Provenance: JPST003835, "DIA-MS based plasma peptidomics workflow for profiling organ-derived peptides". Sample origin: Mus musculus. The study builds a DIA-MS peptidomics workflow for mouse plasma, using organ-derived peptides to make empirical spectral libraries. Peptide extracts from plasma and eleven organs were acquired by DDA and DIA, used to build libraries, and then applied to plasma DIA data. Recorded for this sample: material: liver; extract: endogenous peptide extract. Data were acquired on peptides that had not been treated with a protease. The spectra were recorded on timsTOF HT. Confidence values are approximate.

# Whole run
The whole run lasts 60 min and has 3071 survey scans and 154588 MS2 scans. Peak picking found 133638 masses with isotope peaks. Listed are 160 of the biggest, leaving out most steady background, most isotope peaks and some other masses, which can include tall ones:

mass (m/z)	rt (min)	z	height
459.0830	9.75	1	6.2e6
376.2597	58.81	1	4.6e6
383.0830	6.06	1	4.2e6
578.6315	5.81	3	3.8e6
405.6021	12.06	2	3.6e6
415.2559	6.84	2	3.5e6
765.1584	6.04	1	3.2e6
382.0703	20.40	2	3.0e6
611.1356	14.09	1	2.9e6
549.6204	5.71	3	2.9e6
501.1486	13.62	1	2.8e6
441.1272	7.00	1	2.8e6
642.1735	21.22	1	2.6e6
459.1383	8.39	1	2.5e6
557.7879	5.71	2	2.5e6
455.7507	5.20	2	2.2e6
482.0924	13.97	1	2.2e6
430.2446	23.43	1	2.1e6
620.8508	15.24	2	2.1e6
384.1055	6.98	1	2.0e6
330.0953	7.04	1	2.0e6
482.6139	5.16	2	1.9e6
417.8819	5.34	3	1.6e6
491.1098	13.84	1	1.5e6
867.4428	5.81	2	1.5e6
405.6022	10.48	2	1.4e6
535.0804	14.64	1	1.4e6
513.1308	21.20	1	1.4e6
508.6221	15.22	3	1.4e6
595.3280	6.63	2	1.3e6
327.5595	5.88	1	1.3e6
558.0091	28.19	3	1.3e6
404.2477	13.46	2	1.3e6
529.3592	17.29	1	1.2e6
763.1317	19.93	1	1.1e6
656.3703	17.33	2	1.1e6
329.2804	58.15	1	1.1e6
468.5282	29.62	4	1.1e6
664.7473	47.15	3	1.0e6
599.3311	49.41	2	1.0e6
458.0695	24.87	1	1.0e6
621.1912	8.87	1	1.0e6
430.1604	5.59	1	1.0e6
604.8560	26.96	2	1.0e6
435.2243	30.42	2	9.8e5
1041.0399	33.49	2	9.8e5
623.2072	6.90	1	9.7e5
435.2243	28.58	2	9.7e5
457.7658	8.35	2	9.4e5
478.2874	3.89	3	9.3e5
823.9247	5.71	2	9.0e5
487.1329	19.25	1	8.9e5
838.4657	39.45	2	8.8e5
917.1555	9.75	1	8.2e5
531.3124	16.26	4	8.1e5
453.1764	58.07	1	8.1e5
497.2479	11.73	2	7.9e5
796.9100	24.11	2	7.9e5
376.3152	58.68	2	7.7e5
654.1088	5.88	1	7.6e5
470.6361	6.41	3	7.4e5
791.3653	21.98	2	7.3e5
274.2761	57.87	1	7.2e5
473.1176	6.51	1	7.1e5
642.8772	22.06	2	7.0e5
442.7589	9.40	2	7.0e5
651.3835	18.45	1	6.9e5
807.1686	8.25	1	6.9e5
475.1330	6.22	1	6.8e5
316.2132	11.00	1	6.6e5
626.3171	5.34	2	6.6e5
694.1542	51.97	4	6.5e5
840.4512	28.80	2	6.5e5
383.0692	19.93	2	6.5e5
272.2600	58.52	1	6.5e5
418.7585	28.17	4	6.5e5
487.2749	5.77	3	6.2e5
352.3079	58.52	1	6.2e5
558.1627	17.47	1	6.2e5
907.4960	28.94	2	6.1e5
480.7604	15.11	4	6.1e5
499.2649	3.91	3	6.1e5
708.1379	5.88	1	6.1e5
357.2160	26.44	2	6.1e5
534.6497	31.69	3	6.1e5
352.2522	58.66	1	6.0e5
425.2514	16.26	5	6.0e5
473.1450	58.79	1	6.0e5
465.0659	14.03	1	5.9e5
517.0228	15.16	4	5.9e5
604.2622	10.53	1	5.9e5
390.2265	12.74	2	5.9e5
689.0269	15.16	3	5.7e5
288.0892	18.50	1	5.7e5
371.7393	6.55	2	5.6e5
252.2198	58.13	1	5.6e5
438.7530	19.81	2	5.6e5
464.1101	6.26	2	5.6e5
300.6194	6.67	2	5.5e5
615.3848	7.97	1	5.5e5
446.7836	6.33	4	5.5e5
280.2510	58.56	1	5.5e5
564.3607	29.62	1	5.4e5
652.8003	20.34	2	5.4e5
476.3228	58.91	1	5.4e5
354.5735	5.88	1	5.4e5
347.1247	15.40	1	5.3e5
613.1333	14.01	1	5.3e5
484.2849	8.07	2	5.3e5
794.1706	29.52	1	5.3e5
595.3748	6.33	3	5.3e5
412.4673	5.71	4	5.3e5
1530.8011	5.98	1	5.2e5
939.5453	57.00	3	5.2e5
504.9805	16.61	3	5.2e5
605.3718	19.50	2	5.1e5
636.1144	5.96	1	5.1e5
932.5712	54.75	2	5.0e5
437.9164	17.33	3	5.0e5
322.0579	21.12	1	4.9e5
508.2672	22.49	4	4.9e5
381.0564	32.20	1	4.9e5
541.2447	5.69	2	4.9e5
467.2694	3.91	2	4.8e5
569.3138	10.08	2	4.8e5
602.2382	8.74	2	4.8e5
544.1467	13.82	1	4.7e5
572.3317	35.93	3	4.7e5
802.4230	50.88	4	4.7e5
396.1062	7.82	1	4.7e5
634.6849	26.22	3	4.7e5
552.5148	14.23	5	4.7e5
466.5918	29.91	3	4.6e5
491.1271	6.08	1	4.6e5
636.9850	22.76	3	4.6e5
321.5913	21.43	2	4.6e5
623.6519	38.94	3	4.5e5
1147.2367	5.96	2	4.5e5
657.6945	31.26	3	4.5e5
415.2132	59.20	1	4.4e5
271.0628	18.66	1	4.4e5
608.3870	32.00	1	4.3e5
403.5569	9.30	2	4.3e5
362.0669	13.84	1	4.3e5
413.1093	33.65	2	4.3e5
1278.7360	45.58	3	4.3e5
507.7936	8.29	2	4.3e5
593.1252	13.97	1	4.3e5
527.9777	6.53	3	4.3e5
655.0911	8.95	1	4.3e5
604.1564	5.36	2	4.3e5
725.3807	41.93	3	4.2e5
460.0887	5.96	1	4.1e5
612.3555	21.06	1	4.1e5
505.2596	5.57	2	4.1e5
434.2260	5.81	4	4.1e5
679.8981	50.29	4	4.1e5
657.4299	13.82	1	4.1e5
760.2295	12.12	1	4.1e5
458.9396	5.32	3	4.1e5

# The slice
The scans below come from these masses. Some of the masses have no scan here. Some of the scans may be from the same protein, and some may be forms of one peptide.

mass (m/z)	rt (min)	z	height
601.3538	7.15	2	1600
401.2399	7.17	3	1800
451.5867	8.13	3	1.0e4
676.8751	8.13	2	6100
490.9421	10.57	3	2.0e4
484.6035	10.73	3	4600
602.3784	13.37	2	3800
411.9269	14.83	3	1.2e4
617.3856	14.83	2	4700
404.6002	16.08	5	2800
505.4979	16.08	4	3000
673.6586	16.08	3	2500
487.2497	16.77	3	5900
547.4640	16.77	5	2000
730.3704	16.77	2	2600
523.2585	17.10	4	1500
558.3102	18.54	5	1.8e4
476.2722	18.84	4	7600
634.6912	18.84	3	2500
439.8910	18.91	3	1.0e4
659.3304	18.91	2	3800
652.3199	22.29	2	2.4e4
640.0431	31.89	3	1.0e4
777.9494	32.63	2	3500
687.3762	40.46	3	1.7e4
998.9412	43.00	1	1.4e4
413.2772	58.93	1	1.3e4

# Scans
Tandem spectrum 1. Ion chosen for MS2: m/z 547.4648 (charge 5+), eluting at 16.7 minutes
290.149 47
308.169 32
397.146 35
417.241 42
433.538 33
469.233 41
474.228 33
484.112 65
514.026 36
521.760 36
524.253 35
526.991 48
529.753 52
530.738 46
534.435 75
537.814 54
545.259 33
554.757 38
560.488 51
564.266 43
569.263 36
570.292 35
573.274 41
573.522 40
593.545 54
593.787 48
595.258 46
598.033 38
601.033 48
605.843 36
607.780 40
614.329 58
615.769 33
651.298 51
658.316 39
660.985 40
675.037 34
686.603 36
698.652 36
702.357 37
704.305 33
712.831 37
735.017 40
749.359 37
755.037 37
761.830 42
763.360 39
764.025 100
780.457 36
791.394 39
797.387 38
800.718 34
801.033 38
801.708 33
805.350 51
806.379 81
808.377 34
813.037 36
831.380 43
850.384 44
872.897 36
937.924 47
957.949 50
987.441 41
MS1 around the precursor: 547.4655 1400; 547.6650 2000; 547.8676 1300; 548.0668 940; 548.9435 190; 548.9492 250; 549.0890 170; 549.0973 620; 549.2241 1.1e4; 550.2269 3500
Best hit: unassigned

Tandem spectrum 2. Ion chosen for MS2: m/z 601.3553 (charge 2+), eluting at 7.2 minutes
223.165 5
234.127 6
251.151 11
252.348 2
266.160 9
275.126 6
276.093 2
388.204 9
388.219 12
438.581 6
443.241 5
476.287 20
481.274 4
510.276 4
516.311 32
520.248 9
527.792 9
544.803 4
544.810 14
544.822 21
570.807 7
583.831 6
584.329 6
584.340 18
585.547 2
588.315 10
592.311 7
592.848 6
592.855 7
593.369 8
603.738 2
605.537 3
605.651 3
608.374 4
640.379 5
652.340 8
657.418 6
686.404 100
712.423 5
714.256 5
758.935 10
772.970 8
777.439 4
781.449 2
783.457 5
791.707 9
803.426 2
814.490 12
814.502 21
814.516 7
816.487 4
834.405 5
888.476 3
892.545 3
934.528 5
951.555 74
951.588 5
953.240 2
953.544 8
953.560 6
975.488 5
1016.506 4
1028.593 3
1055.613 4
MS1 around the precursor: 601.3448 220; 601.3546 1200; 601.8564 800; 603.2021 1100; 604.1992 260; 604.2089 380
Best hit: LHHKPVMALR
Confidence: secure
Not ruled out: n/a
Interpreted peaks:
223.165 5 unknown
234.127 6 unknown
251.151 11 b2
252.348 2 unknown
266.160 9 HK internal
275.126 6 HH internal
276.093 2 unknown
388.204 9 b3
388.219 12 unknown
438.581 6 unknown
443.241 5 unknown
476.287 20 y8++
481.274 4 unknown
510.276 4 unknown
516.311 32 b4
520.248 9 unknown
527.792 9 unknown
544.803 4 unknown
544.810 14 y9++
544.822 21 unknown
570.807 7 unknown
583.831 6 unknown
584.329 6 unknown
584.340 18 unknown
585.547 2 unknown
588.315 10 unknown
592.311 7 unknown
592.848 6 precursor-NH3++
592.855 7 unknown
593.369 8 unknown
603.738 2 unknown
605.537 3 unknown
605.651 3 unknown
608.374 4 unknown
640.379 5 unknown
652.340 8 unknown
657.418 6 unknown
686.404 100 y6
712.423 5 b6
714.256 5 unknown
758.935 10 unknown
772.970 8 unknown
777.439 4 unknown
781.449 2 unknown
783.457 5 unknown
791.707 9 unknown
803.426 2 unknown
814.490 12 unknown
814.502 21 y7
814.516 7 unknown
816.487 4 unknown
834.405 5 unknown
888.476 3 unknown
892.545 3 unknown
934.528 5 y8-NH3
951.555 74 y8
951.588 5 unknown
953.240 2 unknown
953.544 8 unknown
953.560 6 unknown
975.488 5 unknown
1016.506 4 unknown
1028.593 3 unknown
1055.613 4 unknown

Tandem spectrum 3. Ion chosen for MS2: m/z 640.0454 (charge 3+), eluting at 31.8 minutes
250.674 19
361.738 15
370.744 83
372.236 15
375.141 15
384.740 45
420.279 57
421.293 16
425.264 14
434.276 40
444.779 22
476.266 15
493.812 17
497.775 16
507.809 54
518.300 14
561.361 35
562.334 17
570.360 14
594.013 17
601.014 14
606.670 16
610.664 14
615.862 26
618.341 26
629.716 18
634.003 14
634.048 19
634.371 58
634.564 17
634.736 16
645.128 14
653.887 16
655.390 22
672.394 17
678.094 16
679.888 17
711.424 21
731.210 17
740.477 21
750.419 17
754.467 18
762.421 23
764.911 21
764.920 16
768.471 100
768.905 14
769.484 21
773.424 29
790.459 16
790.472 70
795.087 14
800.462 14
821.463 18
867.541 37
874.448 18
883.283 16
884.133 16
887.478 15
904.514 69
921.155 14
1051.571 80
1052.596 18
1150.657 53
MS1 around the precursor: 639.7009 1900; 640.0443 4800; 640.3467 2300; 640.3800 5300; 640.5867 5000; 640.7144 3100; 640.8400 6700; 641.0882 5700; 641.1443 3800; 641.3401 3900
Best hit: RIKAEGIVFNTQSTIKL
Confidence: probable
Not ruled out: n/a
Interpreted peaks:
250.674 19 unknown
361.738 15 unknown
370.744 83 unknown
372.236 15 unknown
375.141 15 unknown
384.740 45 b7++
420.279 57 unknown
421.293 16 unknown
425.264 14 b8-H2O++
434.276 40 b8++
444.779 22 unknown
476.266 15 unknown
493.812 17 unknown
497.775 16 unknown
507.809 54 b9++
518.300 14 unknown
561.361 35 y5
562.334 17 unknown
570.360 14 unknown
594.013 17 unknown
601.014 14 unknown
606.670 16 unknown
610.664 14 unknown
615.862 26 unknown
618.341 26 unknown
629.716 18 unknown
634.003 14 unknown
634.048 19 precursor-H2O+++
634.371 58 precursor-NH3+++
634.564 17 unknown
634.736 16 unknown
645.128 14 unknown
653.887 16 unknown
655.390 22 b6
672.394 17 y6-NH3
678.094 16 unknown
679.888 17 unknown
711.424 21 unknown
731.210 17 unknown
740.477 21 a7
750.419 17 unknown
754.467 18 unknown
762.421 23 unknown
764.911 21 b14-NH3++
764.920 16 unknown
768.471 100 b7
768.905 14 unknown
769.484 21 unknown
773.424 29 b14++
790.459 16 unknown
790.472 70 y7
795.087 14 unknown
800.462 14 unknown
821.463 18 b15-NH3++
867.541 37 b8
874.448 18 unknown
883.283 16 unknown
884.133 16 unknown
887.478 15 y8-NH3
904.514 69 y8
921.155 14 unknown
1051.571 80 y9
1052.596 18 unknown
1150.657 53 y10

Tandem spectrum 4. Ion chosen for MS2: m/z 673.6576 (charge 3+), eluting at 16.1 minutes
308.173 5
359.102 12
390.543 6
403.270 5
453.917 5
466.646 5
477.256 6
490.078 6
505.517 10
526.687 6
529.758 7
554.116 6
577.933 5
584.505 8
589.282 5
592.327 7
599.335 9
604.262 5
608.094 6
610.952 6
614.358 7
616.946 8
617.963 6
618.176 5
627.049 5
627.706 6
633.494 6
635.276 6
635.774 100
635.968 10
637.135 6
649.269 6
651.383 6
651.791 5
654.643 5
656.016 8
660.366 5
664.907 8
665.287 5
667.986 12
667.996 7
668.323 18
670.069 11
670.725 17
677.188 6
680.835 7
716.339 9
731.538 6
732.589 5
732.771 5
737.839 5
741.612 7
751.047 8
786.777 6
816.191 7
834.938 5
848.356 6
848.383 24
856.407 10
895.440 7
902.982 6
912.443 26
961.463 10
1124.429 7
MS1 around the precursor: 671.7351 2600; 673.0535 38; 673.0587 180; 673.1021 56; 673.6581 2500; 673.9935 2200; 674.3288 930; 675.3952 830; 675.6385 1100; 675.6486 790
Best hit: LGHHTPFMHLGMAHNYR
Confidence: probable
Not ruled out: n/a
Interpreted peaks:
308.173 5 b3
359.102 12 unknown
390.543 6 unknown
403.270 5 unknown
453.917 5 unknown
466.646 5 unknown
477.256 6 unknown
490.078 6 unknown
505.517 10 unknown
526.687 6 unknown
529.758 7 b9++
554.116 6 unknown
577.933 5 unknown
584.505 8 unknown
589.282 5 y4
592.327 7 unknown
599.335 9 unknown
604.262 5 unknown
608.094 6 unknown
610.952 6 unknown
614.358 7 unknown
616.946 8 unknown
617.963 6 unknown
618.176 5 unknown
627.049 5 unknown
627.706 6 unknown
633.494 6 unknown
635.276 6 unknown
635.774 100 unknown
635.968 10 y16+++
637.135 6 unknown
649.269 6 unknown
651.383 6 unknown
651.791 5 unknown
654.643 5 unknown
656.016 8 unknown
660.366 5 unknown
664.907 8 unknown
665.287 5 unknown
667.986 12 precursor-NH3+++
667.996 7 unknown
668.323 18 precursor-NH3+++ M+1
670.069 11 unknown
670.725 17 unknown
677.188 6 unknown
680.835 7 unknown
716.339 9 unknown
731.538 6 unknown
732.589 5 unknown
732.771 5 unknown
737.839 5 unknown
741.612 7 unknown
751.047 8 unknown
786.777 6 unknown
816.191 7 unknown
834.938 5 unknown
848.356 6 unknown
848.383 24 y7
856.407 10 y14++
895.440 7 unknown
902.982 6 unknown
912.443 26 unknown
961.463 10 y8
1124.429 7 unknown

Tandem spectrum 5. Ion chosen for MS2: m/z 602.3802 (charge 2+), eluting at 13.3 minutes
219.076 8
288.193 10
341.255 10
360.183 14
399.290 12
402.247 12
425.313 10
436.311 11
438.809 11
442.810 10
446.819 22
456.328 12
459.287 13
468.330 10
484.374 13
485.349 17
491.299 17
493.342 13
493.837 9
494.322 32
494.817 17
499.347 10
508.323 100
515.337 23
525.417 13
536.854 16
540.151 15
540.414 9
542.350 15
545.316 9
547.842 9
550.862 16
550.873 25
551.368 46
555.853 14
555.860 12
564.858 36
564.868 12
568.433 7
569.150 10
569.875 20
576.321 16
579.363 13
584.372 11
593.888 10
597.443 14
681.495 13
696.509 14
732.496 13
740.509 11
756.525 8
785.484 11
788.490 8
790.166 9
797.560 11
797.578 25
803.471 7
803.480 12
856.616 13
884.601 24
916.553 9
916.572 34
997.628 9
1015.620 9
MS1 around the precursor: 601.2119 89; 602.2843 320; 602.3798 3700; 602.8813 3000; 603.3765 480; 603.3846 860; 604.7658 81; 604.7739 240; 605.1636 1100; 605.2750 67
Best hit: MSTKKKVLVLG
Confidence: secure
Not ruled out: n/a
Interpreted peaks:
219.076 8 b2
288.193 10 y3
341.255 10 KVL internal
360.183 14 unknown
399.290 12 unknown
402.247 12 b7++
425.313 10 VLVL internal
436.311 11 unknown
438.809 11 unknown
442.810 10 y8++
446.819 22 unknown
456.328 12 unknown
459.287 13 unknown
468.330 10 unknown
484.374 13 unknown
485.349 17 unknown
491.299 17 unknown
493.342 13 y9++
493.837 9 unknown
494.322 32 unknown
494.817 17 unknown
499.347 10 unknown
508.323 100 b9++
515.337 23 unknown
525.417 13 unknown
536.854 16 y10++
540.151 15 unknown
540.414 9 unknown
542.350 15 unknown
545.316 9 unknown
547.842 9 unknown
550.862 16 unknown
550.873 25 unknown
551.368 46 unknown
555.853 14 unknown
555.860 12 b10-H2O++
564.858 36 b10++
564.868 12 unknown
568.433 7 unknown
569.150 10 unknown
569.875 20 unknown
576.321 16 b5
579.363 13 unknown
584.372 11 unknown
593.888 10 unknown
597.443 14 unknown
681.495 13 unknown
696.509 14 unknown
732.496 13 unknown
740.509 11 unknown
756.525 8 y7
785.484 11 b7-H2O
788.490 8 unknown
790.166 9 unknown
797.560 11 unknown
797.578 25 unknown
803.471 7 unknown
803.480 12 b7
856.616 13 unknown
884.601 24 unknown
916.553 9 unknown
916.572 34 b8
997.628 9 b9-H2O
1015.620 9 b9

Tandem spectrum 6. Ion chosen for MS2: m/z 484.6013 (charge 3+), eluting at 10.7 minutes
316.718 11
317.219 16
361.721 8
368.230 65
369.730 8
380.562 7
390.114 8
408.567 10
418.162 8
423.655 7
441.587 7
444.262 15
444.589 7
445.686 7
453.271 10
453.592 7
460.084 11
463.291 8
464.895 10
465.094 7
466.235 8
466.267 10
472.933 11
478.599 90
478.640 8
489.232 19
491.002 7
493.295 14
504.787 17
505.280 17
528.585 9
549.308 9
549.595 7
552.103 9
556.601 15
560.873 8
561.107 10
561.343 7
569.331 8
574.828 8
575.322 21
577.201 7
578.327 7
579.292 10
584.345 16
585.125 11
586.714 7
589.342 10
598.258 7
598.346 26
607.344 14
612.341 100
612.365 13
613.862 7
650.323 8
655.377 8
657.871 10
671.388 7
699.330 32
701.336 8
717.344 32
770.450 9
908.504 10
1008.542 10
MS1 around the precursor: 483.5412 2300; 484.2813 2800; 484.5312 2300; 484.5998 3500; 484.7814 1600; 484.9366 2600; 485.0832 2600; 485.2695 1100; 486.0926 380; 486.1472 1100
Best hit: EVSKTGDLRKVYG
Confidence: probable
Not ruled out: n/a
Interpreted peaks:
316.718 11 unknown
317.219 16 unknown
361.721 8 unknown
368.230 65 y6++
369.730 8 unknown
380.562 7 unknown
390.114 8 unknown
408.567 10 unknown
418.162 8 unknown
423.655 7 unknown
441.587 7 y12+++
444.262 15 unknown
444.589 7 unknown
445.686 7 unknown
453.271 10 unknown
453.592 7 unknown
460.084 11 unknown
463.291 8 unknown
464.895 10 unknown
465.094 7 unknown
466.235 8 unknown
466.267 10 y4
472.933 11 unknown
478.599 90 precursor-H2O+++
478.640 8 unknown
489.232 19 unknown
491.002 7 unknown
493.295 14 unknown
504.787 17 unknown
505.280 17 unknown
528.585 9 unknown
549.308 9 b10-NH3++
549.595 7 unknown
552.103 9 unknown
556.601 15 unknown
560.873 8 unknown
561.107 10 unknown
561.343 7 unknown
569.331 8 unknown
574.828 8 unknown
575.322 21 unknown
577.201 7 unknown
578.327 7 unknown
579.292 10 unknown
584.345 16 unknown
585.125 11 unknown
586.714 7 unknown
589.342 10 unknown
598.258 7 unknown
598.346 26 b11-H2O++
607.344 14 b11++
612.341 100 y11++
612.365 13 unknown
613.862 7 unknown
650.323 8 unknown
655.377 8 unknown
657.871 10 unknown
671.388 7 unknown
699.330 32 b7-H2O
701.336 8 unknown
717.344 32 b7
770.450 9 unknown
908.504 10 unknown
1008.542 10 y9

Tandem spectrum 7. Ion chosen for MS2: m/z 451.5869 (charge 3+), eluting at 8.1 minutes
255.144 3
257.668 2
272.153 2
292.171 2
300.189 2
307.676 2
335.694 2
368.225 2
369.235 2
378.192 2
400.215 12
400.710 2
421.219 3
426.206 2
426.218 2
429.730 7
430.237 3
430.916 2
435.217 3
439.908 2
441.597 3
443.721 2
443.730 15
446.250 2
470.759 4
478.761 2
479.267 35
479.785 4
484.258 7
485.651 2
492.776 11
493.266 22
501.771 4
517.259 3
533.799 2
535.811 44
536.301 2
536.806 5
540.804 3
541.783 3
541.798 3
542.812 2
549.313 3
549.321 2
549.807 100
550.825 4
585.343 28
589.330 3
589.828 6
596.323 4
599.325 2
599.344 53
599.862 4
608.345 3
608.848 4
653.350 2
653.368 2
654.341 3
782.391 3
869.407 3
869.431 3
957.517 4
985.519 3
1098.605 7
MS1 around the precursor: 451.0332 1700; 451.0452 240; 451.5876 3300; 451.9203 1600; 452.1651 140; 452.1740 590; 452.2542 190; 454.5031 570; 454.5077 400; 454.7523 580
Best hit: SARARAGESVLVH
Confidence: secure
Not ruled out: n/a
Interpreted peaks:
255.144 3 y2
257.668 2 unknown
272.153 2 unknown
292.171 2 unknown
300.189 2 unknown
307.676 2 unknown
335.694 2 b7++
368.225 2 y3
369.235 2 unknown
378.192 2 unknown
400.215 12 b8++
400.710 2 unknown
421.219 3 unknown
426.206 2 unknown
426.218 2 unknown
429.730 7 unknown
430.237 3 unknown
430.916 2 unknown
435.217 3 b9-NH3++
439.908 2 unknown
441.597 3 unknown
443.721 2 unknown
443.730 15 b9++
446.250 2 unknown
470.759 4 unknown
478.761 2 unknown
479.267 35 unknown
479.785 4 unknown
484.258 7 b10-H2O++
485.651 2 unknown
492.776 11 unknown
493.266 22 b10++
501.771 4 unknown
517.259 3 unknown
533.799 2 unknown
535.811 44 unknown
536.301 2 unknown
536.806 5 unknown
540.804 3 b11-H2O++
541.783 3 unknown
541.798 3 unknown
542.812 2 unknown
549.313 3 unknown
549.321 2 unknown
549.807 100 b11++
550.825 4 unknown
585.343 28 unknown
589.330 3 y11-NH3++
589.828 6 unknown
596.323 4 b6-NH3
599.325 2 unknown
599.344 53 b12++
599.862 4 unknown
608.345 3 unknown
608.848 4 unknown
653.350 2 b7-NH3
653.368 2 unknown
654.341 3 unknown
782.391 3 b8-NH3
869.407 3 unknown
869.431 3 b9-NH3
957.517 4 unknown
985.519 3 b10
1098.605 7 b11

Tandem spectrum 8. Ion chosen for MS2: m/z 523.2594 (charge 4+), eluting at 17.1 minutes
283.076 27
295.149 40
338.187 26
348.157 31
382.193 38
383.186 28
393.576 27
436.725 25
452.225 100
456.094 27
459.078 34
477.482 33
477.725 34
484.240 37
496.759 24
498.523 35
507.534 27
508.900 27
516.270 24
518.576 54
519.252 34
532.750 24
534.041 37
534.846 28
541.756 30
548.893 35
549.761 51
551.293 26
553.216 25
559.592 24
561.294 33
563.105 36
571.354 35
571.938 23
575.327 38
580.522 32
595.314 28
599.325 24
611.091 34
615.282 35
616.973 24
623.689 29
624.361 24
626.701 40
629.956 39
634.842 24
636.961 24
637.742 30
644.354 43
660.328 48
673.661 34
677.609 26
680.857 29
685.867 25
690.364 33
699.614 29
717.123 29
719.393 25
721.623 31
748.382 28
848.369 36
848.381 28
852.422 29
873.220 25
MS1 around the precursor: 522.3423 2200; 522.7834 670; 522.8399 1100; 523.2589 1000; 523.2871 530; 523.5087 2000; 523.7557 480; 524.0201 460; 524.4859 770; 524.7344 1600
Best hit: ALGHHTPFMHLGMAHNYR
Confidence: secure
Not ruled out: n/a
Interpreted peaks:
283.076 27 unknown
295.149 40 y4++
338.187 26 y2
348.157 31 unknown
382.193 38 unknown
383.186 28 unknown
393.576 27 unknown
436.725 25 unknown
452.225 100 y3
456.094 27 unknown
459.078 34 unknown
477.482 33 unknown
477.725 34 unknown
484.240 37 unknown
496.759 24 unknown
498.523 35 unknown
507.534 27 unknown
508.900 27 unknown
516.270 24 b5
518.576 54 unknown
519.252 34 unknown
532.750 24 unknown
534.041 37 unknown
534.846 28 unknown
541.756 30 unknown
548.893 35 unknown
549.761 51 y9++
551.293 26 unknown
553.216 25 unknown
559.592 24 unknown
561.294 33 unknown
563.105 36 unknown
571.354 35 unknown
571.938 23 unknown
575.327 38 unknown
580.522 32 unknown
595.314 28 unknown
599.325 24 unknown
611.091 34 unknown
615.282 35 y10++
616.973 24 unknown
623.689 29 unknown
624.361 24 unknown
626.701 40 unknown
629.956 39 unknown
634.842 24 unknown
636.961 24 unknown
637.742 30 unknown
644.354 43 unknown
660.328 48 y5
673.661 34 y17+++
677.609 26 unknown
680.857 29 unknown
685.867 25 unknown
690.364 33 unknown
699.614 29 unknown
717.123 29 unknown
719.393 25 unknown
721.623 31 unknown
748.382 28 unknown
848.369 36 unknown
848.381 28 y7
852.422 29 unknown
873.220 25 unknown

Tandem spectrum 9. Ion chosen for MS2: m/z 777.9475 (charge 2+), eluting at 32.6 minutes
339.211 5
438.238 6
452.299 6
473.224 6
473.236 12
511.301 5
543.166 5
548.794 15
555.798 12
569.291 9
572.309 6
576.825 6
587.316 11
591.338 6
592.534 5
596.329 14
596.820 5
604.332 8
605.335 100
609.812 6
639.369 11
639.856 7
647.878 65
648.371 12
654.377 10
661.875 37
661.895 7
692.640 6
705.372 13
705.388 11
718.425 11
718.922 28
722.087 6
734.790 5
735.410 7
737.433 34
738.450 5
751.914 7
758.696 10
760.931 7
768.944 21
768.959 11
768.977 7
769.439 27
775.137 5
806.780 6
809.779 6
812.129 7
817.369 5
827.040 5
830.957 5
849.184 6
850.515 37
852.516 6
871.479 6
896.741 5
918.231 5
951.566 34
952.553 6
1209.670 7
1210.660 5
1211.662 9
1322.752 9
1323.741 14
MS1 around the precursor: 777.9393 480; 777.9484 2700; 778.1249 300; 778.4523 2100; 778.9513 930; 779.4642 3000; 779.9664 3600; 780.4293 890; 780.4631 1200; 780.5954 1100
Best hit: PVVRDAVITSNGLLT
Confidence: secure
Not ruled out: n/a
Interpreted peaks:
339.211 5 unknown
438.238 6 unknown
452.299 6 b4
473.224 6 unknown
473.236 12 unknown
511.301 5 unknown
543.166 5 unknown
548.794 15 unknown
555.798 12 unknown
569.291 9 unknown
572.309 6 unknown
576.825 6 b11++
587.316 11 unknown
591.338 6 unknown
592.534 5 unknown
596.329 14 b12-H2O++
596.820 5 b12-NH3++
604.332 8 y6
605.335 100 b12++
609.812 6 unknown
639.369 11 unknown
639.856 7 unknown
647.878 65 unknown
648.371 12 unknown
654.377 10 unknown
661.875 37 b13++
661.895 7 unknown
692.640 6 unknown
705.372 13 y7
705.388 11 unknown
718.425 11 b14++
718.922 28 unknown
722.087 6 unknown
734.790 5 unknown
735.410 7 unknown
737.433 34 b7
738.450 5 unknown
751.914 7 unknown
758.696 10 unknown
760.931 7 unknown
768.944 21 precursor-H2O++
768.959 11 unknown
768.977 7 unknown
769.439 27 precursor-NH3++
775.137 5 unknown
806.780 6 unknown
809.779 6 unknown
812.129 7 unknown
817.369 5 unknown
827.040 5 unknown
830.957 5 unknown
849.184 6 unknown
850.515 37 b8
852.516 6 unknown
871.479 6 unknown
896.741 5 unknown
918.231 5 unknown
951.566 34 b9
952.553 6 unknown
1209.670 7 b12
1210.660 5 unknown
1211.662 9 unknown
1322.752 9 b13
1323.741 14 unknown

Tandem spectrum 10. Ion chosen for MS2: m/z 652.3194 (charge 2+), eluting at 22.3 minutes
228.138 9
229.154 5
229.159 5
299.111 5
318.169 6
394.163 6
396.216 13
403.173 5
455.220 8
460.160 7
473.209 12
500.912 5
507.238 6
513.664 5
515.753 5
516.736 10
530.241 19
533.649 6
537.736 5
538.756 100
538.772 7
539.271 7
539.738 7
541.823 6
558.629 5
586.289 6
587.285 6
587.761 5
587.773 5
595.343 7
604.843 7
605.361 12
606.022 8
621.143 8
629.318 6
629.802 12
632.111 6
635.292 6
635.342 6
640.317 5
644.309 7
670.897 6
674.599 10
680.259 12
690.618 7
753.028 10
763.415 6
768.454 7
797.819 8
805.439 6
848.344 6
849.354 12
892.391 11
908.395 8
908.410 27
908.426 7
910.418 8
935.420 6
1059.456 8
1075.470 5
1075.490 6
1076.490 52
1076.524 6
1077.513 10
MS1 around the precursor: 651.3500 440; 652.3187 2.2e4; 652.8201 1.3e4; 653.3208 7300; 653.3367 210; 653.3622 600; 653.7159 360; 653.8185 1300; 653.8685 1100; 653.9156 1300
Best hit: GGLPAPEHSDNPL
Confidence: probable
Not ruled out: n/a
Interpreted peaks:
228.138 9 b3
229.154 5 y2
229.159 5 unknown
299.111 5 unknown
318.169 6 unknown
394.163 6 unknown
396.216 13 unknown
403.173 5 unknown
455.220 8 unknown
460.160 7 unknown
473.209 12 unknown
500.912 5 unknown
507.238 6 unknown
513.664 5 unknown
515.753 5 unknown
516.736 10 unknown
530.241 19 y10-NH3++
533.649 6 unknown
537.736 5 unknown
538.756 100 y10++
538.772 7 unknown
539.271 7 unknown
539.738 7 unknown
541.823 6 unknown
558.629 5 unknown
586.289 6 y11-H2O++
587.285 6 unknown
587.761 5 unknown
587.773 5 unknown
595.343 7 unknown
604.843 7 unknown
605.361 12 unknown
606.022 8 unknown
621.143 8 unknown
629.318 6 unknown
629.802 12 unknown
632.111 6 unknown
635.292 6 unknown
635.342 6 unknown
640.317 5 unknown
644.309 7 unknown
670.897 6 unknown
674.599 10 unknown
680.259 12 unknown
690.618 7 unknown
753.028 10 unknown
763.415 6 unknown
768.454 7 unknown
797.819 8 unknown
805.439 6 unknown
848.344 6 unknown
849.354 12 unknown
892.391 11 unknown
908.395 8 unknown
908.410 27 y8
908.426 7 unknown
910.418 8 unknown
935.420 6 unknown
1059.456 8 y10-NH3
1075.470 5 unknown
1075.490 6 b11
1076.490 52 y10
1076.524 6 unknown
1077.513 10 unknown

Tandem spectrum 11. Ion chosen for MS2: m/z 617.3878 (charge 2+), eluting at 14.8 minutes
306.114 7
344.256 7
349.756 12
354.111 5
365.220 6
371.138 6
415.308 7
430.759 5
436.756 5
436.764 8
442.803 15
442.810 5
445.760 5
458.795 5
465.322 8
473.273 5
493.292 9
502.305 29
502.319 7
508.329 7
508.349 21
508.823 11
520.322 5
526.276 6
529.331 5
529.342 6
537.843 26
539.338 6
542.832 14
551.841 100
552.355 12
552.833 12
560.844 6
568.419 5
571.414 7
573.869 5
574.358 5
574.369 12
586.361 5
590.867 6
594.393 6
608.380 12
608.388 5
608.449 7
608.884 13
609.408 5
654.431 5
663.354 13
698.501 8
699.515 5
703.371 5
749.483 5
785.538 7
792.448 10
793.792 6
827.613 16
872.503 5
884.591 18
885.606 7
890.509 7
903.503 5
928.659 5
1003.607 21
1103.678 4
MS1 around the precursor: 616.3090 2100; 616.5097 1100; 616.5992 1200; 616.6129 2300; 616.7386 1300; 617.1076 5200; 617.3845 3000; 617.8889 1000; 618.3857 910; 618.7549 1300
Best hit: SMSTKKKVLVL
Confidence: secure
Not ruled out: n/a
Interpreted peaks:
306.114 7 b3
344.256 7 y3
349.756 12 unknown
354.111 5 unknown
365.220 6 unknown
371.138 6 unknown
415.308 7 unknown
430.759 5 unknown
436.756 5 b8-H2O++
436.764 8 unknown
442.803 15 unknown
442.810 5 unknown
445.760 5 b8++
458.795 5 unknown
465.322 8 unknown
473.273 5 unknown
493.292 9 b9-H2O++
502.305 29 b9++
502.319 7 unknown
508.329 7 unknown
508.349 21 y9++
508.823 11 unknown
520.322 5 unknown
526.276 6 unknown
529.331 5 unknown
529.342 6 unknown
537.843 26 unknown
539.338 6 unknown
542.832 14 b10-H2O++
551.841 100 b10++
552.355 12 unknown
552.833 12 unknown
560.844 6 unknown
568.419 5 unknown
571.414 7 y5
573.869 5 y10++
574.358 5 unknown
574.369 12 unknown
586.361 5 unknown
590.867 6 unknown
594.393 6 unknown
608.380 12 precursor-H2O++
608.388 5 unknown
608.449 7 unknown
608.884 13 precursor-H2O++ M+1
609.408 5 unknown
654.431 5 unknown
663.354 13 b6
698.501 8 unknown
699.515 5 y6
703.371 5 unknown
749.483 5 unknown
785.538 7 unknown
792.448 10 unknown
793.792 6 unknown
827.613 16 y7
872.503 5 b8-H2O
884.591 18 unknown
885.606 7 unknown
890.509 7 b8
903.503 5 unknown
928.659 5 y8
1003.607 21 b9
1103.678 4 unknown

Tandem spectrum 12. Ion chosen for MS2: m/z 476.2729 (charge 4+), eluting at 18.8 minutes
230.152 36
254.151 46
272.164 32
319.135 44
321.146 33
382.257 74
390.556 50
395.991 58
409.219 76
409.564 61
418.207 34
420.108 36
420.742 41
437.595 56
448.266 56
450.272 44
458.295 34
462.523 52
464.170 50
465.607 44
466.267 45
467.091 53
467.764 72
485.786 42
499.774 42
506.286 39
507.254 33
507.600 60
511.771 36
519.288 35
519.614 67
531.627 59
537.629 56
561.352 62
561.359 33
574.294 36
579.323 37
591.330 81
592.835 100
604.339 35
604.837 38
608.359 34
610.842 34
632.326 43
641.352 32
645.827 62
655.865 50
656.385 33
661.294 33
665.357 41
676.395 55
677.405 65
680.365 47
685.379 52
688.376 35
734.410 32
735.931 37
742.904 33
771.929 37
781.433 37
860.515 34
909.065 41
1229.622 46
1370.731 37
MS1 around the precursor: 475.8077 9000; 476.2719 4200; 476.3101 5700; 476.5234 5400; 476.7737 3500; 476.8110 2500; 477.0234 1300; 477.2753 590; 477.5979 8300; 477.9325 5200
Best hit: GTLRYKGYSKALNGFVK
Confidence: probable
Not ruled out: n/a
Interpreted peaks:
230.152 36 unknown
254.151 46 b3-H2O
272.164 32 b3
319.135 44 unknown
321.146 33 unknown
382.257 74 unknown
390.556 50 unknown
395.991 58 unknown
409.219 76 unknown
409.564 61 unknown
418.207 34 unknown
420.108 36 unknown
420.742 41 unknown
437.595 56 unknown
448.266 56 unknown
450.272 44 y4
458.295 34 unknown
462.523 52 unknown
464.170 50 unknown
465.607 44 unknown
466.267 45 unknown
467.091 53 unknown
467.764 72 unknown
485.786 42 unknown
499.774 42 unknown
506.286 39 unknown
507.254 33 unknown
507.600 60 unknown
511.771 36 unknown
519.288 35 unknown
519.614 67 unknown
531.627 59 unknown
537.629 56 unknown
561.352 62 unknown
561.359 33 unknown
574.294 36 b5-NH3
579.323 37 unknown
591.330 81 b5
592.835 100 unknown
604.339 35 b11-H2O++
604.837 38 b11-NH3++
608.359 34 unknown
610.842 34 unknown
632.326 43 unknown
641.352 32 unknown
645.827 62 unknown
655.865 50 unknown
656.385 33 y12++
661.294 33 unknown
665.357 41 unknown
676.395 55 unknown
677.405 65 y6
680.365 47 unknown
685.379 52 unknown
688.376 35 unknown
734.410 32 unknown
735.931 37 unknown
742.904 33 unknown
771.929 37 unknown
781.433 37 unknown
860.515 34 unknown
909.065 41 unknown
1229.622 46 unknown
1370.731 37 unknown

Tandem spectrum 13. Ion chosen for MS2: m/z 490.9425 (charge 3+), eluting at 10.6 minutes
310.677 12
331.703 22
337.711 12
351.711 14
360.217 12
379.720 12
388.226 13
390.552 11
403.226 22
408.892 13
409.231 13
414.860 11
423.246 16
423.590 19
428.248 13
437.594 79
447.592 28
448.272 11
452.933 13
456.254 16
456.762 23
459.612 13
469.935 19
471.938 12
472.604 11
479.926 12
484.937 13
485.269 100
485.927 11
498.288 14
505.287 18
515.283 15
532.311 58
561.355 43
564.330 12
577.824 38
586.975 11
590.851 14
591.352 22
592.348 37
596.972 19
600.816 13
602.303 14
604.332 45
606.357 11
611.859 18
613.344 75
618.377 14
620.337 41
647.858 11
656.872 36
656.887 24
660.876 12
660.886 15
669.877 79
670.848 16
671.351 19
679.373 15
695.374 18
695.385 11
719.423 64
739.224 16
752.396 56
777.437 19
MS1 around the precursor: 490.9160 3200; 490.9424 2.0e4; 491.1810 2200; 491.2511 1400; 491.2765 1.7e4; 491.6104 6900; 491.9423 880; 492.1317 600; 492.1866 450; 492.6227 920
Best hit: GTLRYKGYSKALN
Confidence: secure
Not ruled out: n/a
Interpreted peaks:
310.677 12 unknown
331.703 22 unknown
337.711 12 unknown
351.711 14 unknown
360.217 12 b6++
379.720 12 b7-H2O++
388.226 13 unknown
390.552 11 unknown
403.226 22 unknown
408.892 13 unknown
409.231 13 unknown
414.860 11 unknown
423.246 16 unknown
423.590 19 unknown
428.248 13 y4-NH3
437.594 79 unknown
447.592 28 unknown
448.272 11 RYK internal
452.933 13 unknown
456.254 16 unknown
456.762 23 unknown
459.612 13 unknown
469.935 19 unknown
471.938 12 y12+++
472.604 11 unknown
479.926 12 unknown
484.937 13 precursor-H2O+++
485.269 100 precursor-NH3+++
485.927 11 unknown
498.288 14 unknown
505.287 18 RYKG internal
515.283 15 y5-NH3
532.311 58 y5
561.355 43 LRYK internal
564.330 12 unknown
577.824 38 b10++
586.975 11 unknown
590.851 14 unknown
591.352 22 unknown
592.348 37 unknown
596.972 19 unknown
600.816 13 unknown
602.303 14 unknown
604.332 45 b11-H2O++
606.357 11 unknown
611.859 18 unknown
613.344 75 b11++
618.377 14 unknown
620.337 41 unknown
647.858 11 unknown
656.872 36 y11++
656.887 24 unknown
660.876 12 b12-H2O++
660.886 15 unknown
669.877 79 b12++
670.848 16 unknown
671.351 19 unknown
679.373 15 unknown
695.374 18 y6
695.385 11 unknown
719.423 64 b6
739.224 16 unknown
752.396 56 y7
777.437 19 unknown

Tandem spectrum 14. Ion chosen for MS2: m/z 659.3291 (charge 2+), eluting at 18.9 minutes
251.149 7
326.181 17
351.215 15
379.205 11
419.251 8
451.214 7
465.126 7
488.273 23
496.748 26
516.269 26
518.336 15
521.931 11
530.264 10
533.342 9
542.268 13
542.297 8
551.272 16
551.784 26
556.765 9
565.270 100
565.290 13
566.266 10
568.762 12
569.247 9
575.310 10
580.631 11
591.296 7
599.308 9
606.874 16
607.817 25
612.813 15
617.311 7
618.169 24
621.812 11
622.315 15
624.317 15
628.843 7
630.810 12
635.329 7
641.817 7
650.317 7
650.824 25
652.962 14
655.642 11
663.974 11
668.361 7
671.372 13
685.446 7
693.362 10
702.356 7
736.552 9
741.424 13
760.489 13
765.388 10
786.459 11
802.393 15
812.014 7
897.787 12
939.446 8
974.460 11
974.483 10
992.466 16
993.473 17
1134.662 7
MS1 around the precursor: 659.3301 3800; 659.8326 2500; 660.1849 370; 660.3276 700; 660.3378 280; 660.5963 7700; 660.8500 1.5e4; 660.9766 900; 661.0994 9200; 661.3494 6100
Best hit: ALGHHTPFMHLG
Confidence: secure
Not ruled out: n/a
Interpreted peaks:
251.149 7 unknown
326.181 17 y3
351.215 15 a4
379.205 11 b4
419.251 8 unknown
451.214 7 unknown
465.126 7 unknown
488.273 23 a5
496.748 26 b9++
516.269 26 b5
518.336 15 unknown
521.931 11 unknown
530.264 10 unknown
533.342 9 unknown
542.268 13 unknown
542.297 8 unknown
551.272 16 unknown
551.784 26 unknown
556.765 9 unknown
565.270 100 b10++
565.290 13 unknown
566.266 10 unknown
568.762 12 unknown
569.247 9 unknown
575.310 10 unknown
580.631 11 unknown
591.296 7 unknown
599.308 9 b6-H2O
606.874 16 unknown
607.817 25 unknown
612.813 15 b11-H2O++
617.311 7 b6
618.169 24 unknown
621.812 11 b11++
622.315 15 b11++ M+1
624.317 15 unknown
628.843 7 unknown
630.810 12 unknown
635.329 7 unknown
641.817 7 unknown
650.317 7 precursor-H2O++
650.824 25 precursor-NH3++
652.962 14 unknown
655.642 11 unknown
663.974 11 unknown
668.361 7 unknown
671.372 13 unknown
685.446 7 unknown
693.362 10 unknown
702.356 7 unknown
736.552 9 unknown
741.424 13 unknown
760.489 13 unknown
765.388 10 unknown
786.459 11 unknown
802.393 15 y7
812.014 7 unknown
897.787 12 unknown
939.446 8 y8
974.460 11 b9-H2O
974.483 10 unknown
992.466 16 b9
993.473 17 b9 M+1
1134.662 7 unknown

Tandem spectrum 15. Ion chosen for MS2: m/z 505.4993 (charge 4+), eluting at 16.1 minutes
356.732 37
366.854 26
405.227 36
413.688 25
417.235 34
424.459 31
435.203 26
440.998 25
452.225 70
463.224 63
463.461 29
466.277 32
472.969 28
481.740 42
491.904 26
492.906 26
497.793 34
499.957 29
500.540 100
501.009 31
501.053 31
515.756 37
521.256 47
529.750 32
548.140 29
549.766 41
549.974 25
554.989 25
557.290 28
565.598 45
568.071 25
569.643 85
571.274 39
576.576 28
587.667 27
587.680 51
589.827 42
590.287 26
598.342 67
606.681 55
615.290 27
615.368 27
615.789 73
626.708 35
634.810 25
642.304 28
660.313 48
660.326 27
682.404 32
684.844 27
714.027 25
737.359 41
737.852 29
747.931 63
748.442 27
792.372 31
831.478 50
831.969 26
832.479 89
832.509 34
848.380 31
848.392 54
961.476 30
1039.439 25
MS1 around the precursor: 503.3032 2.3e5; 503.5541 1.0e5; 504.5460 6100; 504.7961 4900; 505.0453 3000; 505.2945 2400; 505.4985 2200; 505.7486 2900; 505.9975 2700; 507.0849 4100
The same neutral mass as scan 4, in a different charge state and at about the same time. Recurring here: that scan's b9++, y7 and y8.
Best hit: LGHHTPFMHLGMAHNYR
Confidence: secure
Not ruled out: n/a
Interpreted peaks:
356.732 37 unknown
366.854 26 y9+++
405.227 36 unknown
413.688 25 unknown
417.235 34 unknown
424.459 31 unknown
435.203 26 y3-NH3
440.998 25 unknown
452.225 70 y3
463.224 63 unknown
463.461 29 unknown
466.277 32 unknown
472.969 28 unknown
481.740 42 unknown
491.904 26 y12+++
492.906 26 unknown
497.793 34 unknown
499.957 29 unknown
500.540 100 unknown
501.009 31 unknown
501.053 31 unknown
515.756 37 unknown
521.256 47 unknown
529.750 32 b9++
548.140 29 unknown
549.766 41 y9++
549.974 25 unknown
554.989 25 unknown
557.290 28 unknown
565.598 45 unknown
568.071 25 unknown
569.643 85 unknown
571.274 39 y14+++
576.576 28 unknown
587.667 27 unknown
587.680 51 unknown
589.827 42 unknown
590.287 26 unknown
598.342 67 unknown
606.681 55 unknown
615.290 27 y10++
615.368 27 unknown
615.789 73 unknown
626.708 35 unknown
634.810 25 unknown
642.304 28 unknown
660.313 48 unknown
660.326 27 y5
682.404 32 unknown
684.844 27 unknown
714.027 25 unknown
737.359 41 y12++
737.852 29 unknown
747.931 63 unknown
748.442 27 unknown
792.372 31 unknown
831.478 50 unknown
831.969 26 unknown
832.479 89 unknown
832.509 34 unknown
848.380 31 y7
848.392 54 unknown
961.476 30 y8
1039.439 25 unknown

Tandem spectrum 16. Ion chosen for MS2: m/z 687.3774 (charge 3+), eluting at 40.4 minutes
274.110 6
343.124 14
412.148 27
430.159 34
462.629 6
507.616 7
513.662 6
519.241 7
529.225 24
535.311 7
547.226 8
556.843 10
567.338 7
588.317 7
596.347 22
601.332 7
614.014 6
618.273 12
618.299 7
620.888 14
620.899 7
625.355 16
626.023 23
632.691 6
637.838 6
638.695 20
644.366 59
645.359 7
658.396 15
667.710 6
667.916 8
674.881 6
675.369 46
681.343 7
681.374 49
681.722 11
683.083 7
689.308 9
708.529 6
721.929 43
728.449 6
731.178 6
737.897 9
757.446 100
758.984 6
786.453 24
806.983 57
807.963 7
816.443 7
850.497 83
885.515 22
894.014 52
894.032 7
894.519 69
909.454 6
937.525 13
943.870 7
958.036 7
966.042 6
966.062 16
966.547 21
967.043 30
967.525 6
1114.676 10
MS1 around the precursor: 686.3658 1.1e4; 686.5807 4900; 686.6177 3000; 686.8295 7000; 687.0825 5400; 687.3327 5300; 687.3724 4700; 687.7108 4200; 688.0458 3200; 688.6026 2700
Best hit: (+42.01)-SGSSSVAAMKKVVQQLRLE
Confidence: secure
Not ruled out: n/a
Interpreted peaks:
274.110 6 unknown
343.124 14 b4-H2O
412.148 27 unknown
430.159 34 b5-H2O
462.629 6 unknown
507.616 7 unknown
513.662 6 unknown
519.241 7 unknown
529.225 24 b6-H2O
535.311 7 unknown
547.226 8 unknown
556.843 10 y9++
567.338 7 unknown
588.317 7 b12++
596.347 22 y16+++
601.332 7 unknown
614.014 6 unknown
618.273 12 b7
618.299 7 unknown
620.888 14 y10++
620.899 7 unknown
625.355 16 y17+++
626.023 23 unknown
632.691 6 unknown
637.838 6 b13++
638.695 20 unknown
644.366 59 y18+++
645.359 7 unknown
658.396 15 y5
667.710 6 unknown
667.916 8 unknown
674.881 6 unknown
675.369 46 unknown
681.343 7 unknown
681.374 49 precursor-H2O+++
681.722 11 unknown
683.083 7 unknown
689.308 9 b8
708.529 6 unknown
721.929 43 y12++
728.449 6 unknown
731.178 6 unknown
737.897 9 unknown
757.446 100 y13++
758.984 6 unknown
786.453 24 y6
806.983 57 y14++
807.963 7 unknown
816.443 7 unknown
850.497 83 y15++
885.515 22 y7
894.014 52 y16++
894.032 7 unknown
894.519 69 y16++ M+1
909.454 6 unknown
937.525 13 y17++
943.870 7 unknown
958.036 7 unknown
966.042 6 y18++
966.062 16 unknown
966.547 21 unknown
967.043 30 unknown
967.525 6 unknown
1114.676 10 unknown

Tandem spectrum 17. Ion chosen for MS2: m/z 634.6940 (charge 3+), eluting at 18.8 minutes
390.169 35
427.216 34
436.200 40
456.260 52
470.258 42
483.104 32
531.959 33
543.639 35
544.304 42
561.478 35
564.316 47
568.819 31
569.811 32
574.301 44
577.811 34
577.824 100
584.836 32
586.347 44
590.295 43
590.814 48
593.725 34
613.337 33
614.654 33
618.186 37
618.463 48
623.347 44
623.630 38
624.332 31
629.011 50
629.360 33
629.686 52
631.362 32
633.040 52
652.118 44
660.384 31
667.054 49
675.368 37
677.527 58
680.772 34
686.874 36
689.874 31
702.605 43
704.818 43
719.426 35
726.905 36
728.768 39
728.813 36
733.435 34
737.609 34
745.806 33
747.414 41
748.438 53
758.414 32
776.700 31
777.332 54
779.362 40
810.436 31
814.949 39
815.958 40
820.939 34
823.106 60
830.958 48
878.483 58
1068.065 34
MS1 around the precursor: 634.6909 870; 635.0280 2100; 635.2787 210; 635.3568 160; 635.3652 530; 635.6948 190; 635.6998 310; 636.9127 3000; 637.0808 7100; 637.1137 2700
Compared with scan 13, the neutral mass is about 431.25 Da heavier. Recurring here: scan 13's b6, b10++ and b11++.
Best hit: GTLRYKGYSKALNGFVK
Confidence: secure
Not ruled out: n/a
Interpreted peaks:
390.169 35 unknown
427.216 34 unknown
436.200 40 unknown
456.260 52 unknown
470.258 42 b8++
483.104 32 unknown
531.959 33 unknown
543.639 35 unknown
544.304 42 unknown
561.478 35 unknown
564.316 47 y5
568.819 31 b10-H2O++
569.811 32 unknown
574.301 44 b5-NH3
577.811 34 unknown
577.824 100 b10++
584.836 32 unknown
586.347 44 unknown
590.295 43 unknown
590.814 48 unknown
593.725 34 unknown
613.337 33 b11++
614.654 33 unknown
618.186 37 unknown
618.463 48 unknown
623.347 44 unknown
623.630 38 unknown
624.332 31 unknown
629.011 50 unknown
629.360 33 unknown
629.686 52 unknown
631.362 32 unknown
633.040 52 unknown
652.118 44 unknown
660.384 31 unknown
667.054 49 unknown
675.368 37 unknown
677.527 58 unknown
680.772 34 unknown
686.874 36 unknown
689.874 31 unknown
702.605 43 unknown
704.818 43 unknown
719.426 35 b6
726.905 36 b13++
728.768 39 unknown
728.813 36 unknown
733.435 34 unknown
737.609 34 unknown
745.806 33 unknown
747.414 41 unknown
748.438 53 y7
758.414 32 unknown
776.700 31 unknown
777.332 54 unknown
779.362 40 unknown
810.436 31 unknown
814.949 39 unknown
815.958 40 y14++
820.939 34 unknown
823.106 60 unknown
830.958 48 unknown
878.483 58 b16++
1068.065 34 unknown

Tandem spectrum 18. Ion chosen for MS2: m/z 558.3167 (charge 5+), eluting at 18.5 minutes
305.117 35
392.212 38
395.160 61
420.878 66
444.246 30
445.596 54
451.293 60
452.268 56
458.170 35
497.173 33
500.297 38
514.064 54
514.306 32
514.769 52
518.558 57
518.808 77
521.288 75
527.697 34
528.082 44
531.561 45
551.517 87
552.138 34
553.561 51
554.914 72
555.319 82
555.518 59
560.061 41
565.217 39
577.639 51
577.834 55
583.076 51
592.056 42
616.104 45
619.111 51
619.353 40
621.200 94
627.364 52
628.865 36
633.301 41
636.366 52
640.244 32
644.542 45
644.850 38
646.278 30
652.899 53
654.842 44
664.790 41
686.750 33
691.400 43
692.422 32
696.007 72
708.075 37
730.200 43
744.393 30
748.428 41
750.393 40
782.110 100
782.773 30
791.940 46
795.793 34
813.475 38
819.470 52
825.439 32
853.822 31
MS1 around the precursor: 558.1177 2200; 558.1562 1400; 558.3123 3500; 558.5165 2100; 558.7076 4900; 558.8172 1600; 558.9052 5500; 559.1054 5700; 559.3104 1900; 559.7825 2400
Best hit: EVSKTGDLRKVYGTVLSRHHHLVR
Confidence: favoured
Not ruled out: n/a
Interpreted peaks:
305.117 35 unknown
392.212 38 unknown
395.160 61 unknown
420.878 66 unknown
444.246 30 b4
445.596 54 unknown
451.293 60 unknown
452.268 56 y11+++
458.170 35 unknown
497.173 33 unknown
500.297 38 unknown
514.064 54 unknown
514.306 32 unknown
514.769 52 unknown
518.558 57 unknown
518.808 77 unknown
521.288 75 y8++
527.697 34 unknown
528.082 44 unknown
531.561 45 unknown
551.517 87 unknown
552.138 34 unknown
553.561 51 unknown
554.914 72 precursor-NH3^5
555.319 82 unknown
555.518 59 unknown
560.061 41 unknown
565.217 39 unknown
577.639 51 unknown
577.834 55 y9++
583.076 51 unknown
592.056 42 unknown
616.104 45 unknown
619.111 51 unknown
619.353 40 unknown
621.200 94 unknown
627.364 52 y10++
628.865 36 unknown
633.301 41 unknown
636.366 52 unknown
640.244 32 unknown
644.542 45 unknown
644.850 38 unknown
646.278 30 unknown
652.899 53 unknown
654.842 44 unknown
664.790 41 unknown
686.750 33 unknown
691.400 43 unknown
692.422 32 unknown
696.007 72 unknown
708.075 37 unknown
730.200 43 unknown
744.393 30 unknown
748.428 41 y19+++
750.393 40 unknown
782.110 100 y20+++
782.773 30 unknown
791.940 46 unknown
795.793 34 unknown
813.475 38 unknown
819.470 52 unknown
825.439 32 unknown
853.822 31 y22+++

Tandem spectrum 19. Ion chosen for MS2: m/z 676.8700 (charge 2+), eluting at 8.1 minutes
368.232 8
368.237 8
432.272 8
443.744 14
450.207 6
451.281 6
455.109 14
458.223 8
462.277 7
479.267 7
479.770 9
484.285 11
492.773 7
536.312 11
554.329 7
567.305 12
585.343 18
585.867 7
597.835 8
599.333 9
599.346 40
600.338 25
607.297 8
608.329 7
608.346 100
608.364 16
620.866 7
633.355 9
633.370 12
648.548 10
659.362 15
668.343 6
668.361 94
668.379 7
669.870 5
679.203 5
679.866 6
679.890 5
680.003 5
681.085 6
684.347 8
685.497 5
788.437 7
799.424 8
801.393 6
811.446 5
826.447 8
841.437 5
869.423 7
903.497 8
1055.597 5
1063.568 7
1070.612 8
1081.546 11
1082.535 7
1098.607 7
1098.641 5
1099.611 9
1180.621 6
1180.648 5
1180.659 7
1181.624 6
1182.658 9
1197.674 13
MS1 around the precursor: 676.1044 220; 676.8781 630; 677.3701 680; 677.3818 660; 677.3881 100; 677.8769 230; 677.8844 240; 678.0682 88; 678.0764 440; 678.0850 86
Same neutral mass as scan 7, at another charge and at about the same time. Shared peaks include scan 7's b11, b12++ and y3.
Best hit: SARARAGESVLVH
Confidence: probable
Not ruled out: n/a
Interpreted peaks:
368.232 8 y3
368.237 8 unknown
432.272 8 unknown
443.744 14 unknown
450.207 6 unknown
451.281 6 unknown
455.109 14 unknown
458.223 8 unknown
462.277 7 unknown
479.267 7 unknown
479.770 9 unknown
484.285 11 unknown
492.773 7 unknown
536.312 11 y5-H2O
554.329 7 y5
567.305 12 unknown
585.343 18 unknown
585.867 7 unknown
597.835 8 y11++
599.333 9 b12++
599.346 40 unknown
600.338 25 unknown
607.297 8 unknown
608.329 7 unknown
608.346 100 unknown
608.364 16 unknown
620.866 7 unknown
633.355 9 y12++
633.370 12 unknown
648.548 10 unknown
659.362 15 unknown
668.343 6 unknown
668.361 94 precursor-NH3++
668.379 7 unknown
669.870 5 unknown
679.203 5 unknown
679.866 6 unknown
679.890 5 unknown
680.003 5 unknown
681.085 6 unknown
684.347 8 unknown
685.497 5 unknown
788.437 7 unknown
799.424 8 b8
801.393 6 unknown
811.446 5 y8
826.447 8 unknown
841.437 5 unknown
869.423 7 b9-NH3
903.497 8 unknown
1055.597 5 unknown
1063.568 7 unknown
1070.612 8 a11
1081.546 11 unknown
1082.535 7 unknown
1098.607 7 b11
1098.641 5 unknown
1099.611 9 b11 M+1
1180.621 6 unknown
1180.648 5 b12-NH3
1180.659 7 unknown
1181.624 6 unknown
1182.658 9 unknown
1197.674 13 b12

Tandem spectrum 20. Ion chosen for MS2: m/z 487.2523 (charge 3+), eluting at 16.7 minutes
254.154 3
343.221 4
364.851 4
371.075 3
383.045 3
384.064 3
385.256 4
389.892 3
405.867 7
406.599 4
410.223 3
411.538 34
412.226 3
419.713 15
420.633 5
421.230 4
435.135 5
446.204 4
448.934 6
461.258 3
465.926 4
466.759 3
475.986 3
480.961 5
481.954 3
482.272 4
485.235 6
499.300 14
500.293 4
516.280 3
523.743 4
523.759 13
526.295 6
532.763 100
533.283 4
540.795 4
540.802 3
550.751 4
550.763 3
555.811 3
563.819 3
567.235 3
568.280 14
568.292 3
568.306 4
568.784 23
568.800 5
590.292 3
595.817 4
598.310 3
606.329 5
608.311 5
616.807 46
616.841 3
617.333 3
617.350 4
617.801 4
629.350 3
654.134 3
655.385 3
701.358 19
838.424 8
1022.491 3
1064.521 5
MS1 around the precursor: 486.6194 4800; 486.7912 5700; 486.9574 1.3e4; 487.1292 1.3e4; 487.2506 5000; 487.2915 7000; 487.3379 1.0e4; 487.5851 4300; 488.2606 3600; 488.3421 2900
Relative to scan 10, the neutral mass is about 156.11 Da heavier. Moved by the same mass, divided by the ion's charge: that scan's y2 to 385.26 (y3 here), y8 to 1064.52 (y9 here), y10++ to 616.81 (y11++ here).
Best hit: GGLPAPEHSDNPLR
Confidence: secure
Not ruled out: n/a
Interpreted peaks:
254.154 3 unknown
343.221 4 unknown
364.851 4 unknown
371.075 3 unknown
383.045 3 unknown
384.064 3 unknown
385.256 4 y3
389.892 3 unknown
405.867 7 unknown
406.599 4 unknown
410.223 3 unknown
411.538 34 y11+++
412.226 3 unknown
419.713 15 y7++
420.633 5 unknown
421.230 4 unknown
435.135 5 unknown
446.204 4 unknown
448.934 6 unknown
461.258 3 unknown
465.926 4 unknown
466.759 3 unknown
475.986 3 unknown
480.961 5 unknown
481.954 3 unknown
482.272 4 y4-NH3
485.235 6 unknown
499.300 14 y4
500.293 4 unknown
516.280 3 unknown
523.743 4 unknown
523.759 13 y9-H2O++
526.295 6 unknown
532.763 100 y9++
533.283 4 unknown
540.795 4 unknown
540.802 3 unknown
550.751 4 unknown
550.763 3 unknown
555.811 3 unknown
563.819 3 unknown
567.235 3 unknown
568.280 14 y10++
568.292 3 unknown
568.306 4 unknown
568.784 23 unknown
568.800 5 unknown
590.292 3 unknown
595.817 4 unknown
598.310 3 unknown
606.329 5 unknown
608.311 5 unknown
616.807 46 y11++
616.841 3 unknown
617.333 3 unknown
617.350 4 unknown
617.801 4 unknown
629.350 3 unknown
654.134 3 unknown
655.385 3 unknown
701.358 19 y6
838.424 8 y7
1022.491 3 unknown
1064.521 5 y9

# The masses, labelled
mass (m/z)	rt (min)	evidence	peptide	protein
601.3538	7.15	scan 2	LHHKPVMALR	Aass
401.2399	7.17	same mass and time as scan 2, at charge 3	LHHKPVMALR	Aass
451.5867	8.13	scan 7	SARARAGESVLVH	Cryz
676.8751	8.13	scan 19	SARARAGESVLVH	Cryz
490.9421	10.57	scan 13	GTLRYKGYSKALN	Aass
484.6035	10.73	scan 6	EVSKTGDLRKVYG	Aass
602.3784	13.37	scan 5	MSTKKKVLVLG	Aass
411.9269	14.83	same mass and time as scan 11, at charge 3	SMSTKKKVLVL	Aass
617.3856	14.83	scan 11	SMSTKKKVLVL	Aass
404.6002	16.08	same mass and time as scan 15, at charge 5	LGHHTPFMHLGMAHNYR	Aass
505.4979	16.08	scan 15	LGHHTPFMHLGMAHNYR	Aass
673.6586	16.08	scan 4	LGHHTPFMHLGMAHNYR	Aass
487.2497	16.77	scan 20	GGLPAPEHSDNPLR	Aass
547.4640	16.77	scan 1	unknown	-
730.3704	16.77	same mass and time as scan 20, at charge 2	GGLPAPEHSDNPLR	Aass
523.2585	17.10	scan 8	ALGHHTPFMHLGMAHNYR	Aass
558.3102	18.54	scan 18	EVSKTGDLRKVYGTVLSRHHHLVR (uncertain)	Aass, if the peptide is right
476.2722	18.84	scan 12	GTLRYKGYSKALNGFVK	Aass
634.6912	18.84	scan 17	GTLRYKGYSKALNGFVK	Aass
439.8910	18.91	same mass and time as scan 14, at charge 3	ALGHHTPFMHLG	Aass
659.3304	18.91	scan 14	ALGHHTPFMHLG	Aass
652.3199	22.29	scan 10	GGLPAPEHSDNPL	Aass
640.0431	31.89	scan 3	RIKAEGIVFNTQSTIKL	Aass
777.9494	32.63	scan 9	PVVRDAVITSNGLLT	Aass
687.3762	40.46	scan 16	(+42.01)-SGSSSVAAMKKVVQQLRLE	Gng5
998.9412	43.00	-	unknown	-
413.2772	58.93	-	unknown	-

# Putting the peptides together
- Scans 2, 3, 4, 5, 6, 8, 9, 10, 11, 12, 13, 14, 15, 17 and 20: 13 peptides of Alpha-aminoadipic semialdehyde synthase, mitochondrial (Aass, Q99K67). These scans cover residues 20-29, 172-189, 250-262, 442-456, 476-487, 634-647, 723-739 and 910-926 of its 926 residues. Scan 18 may belong here too.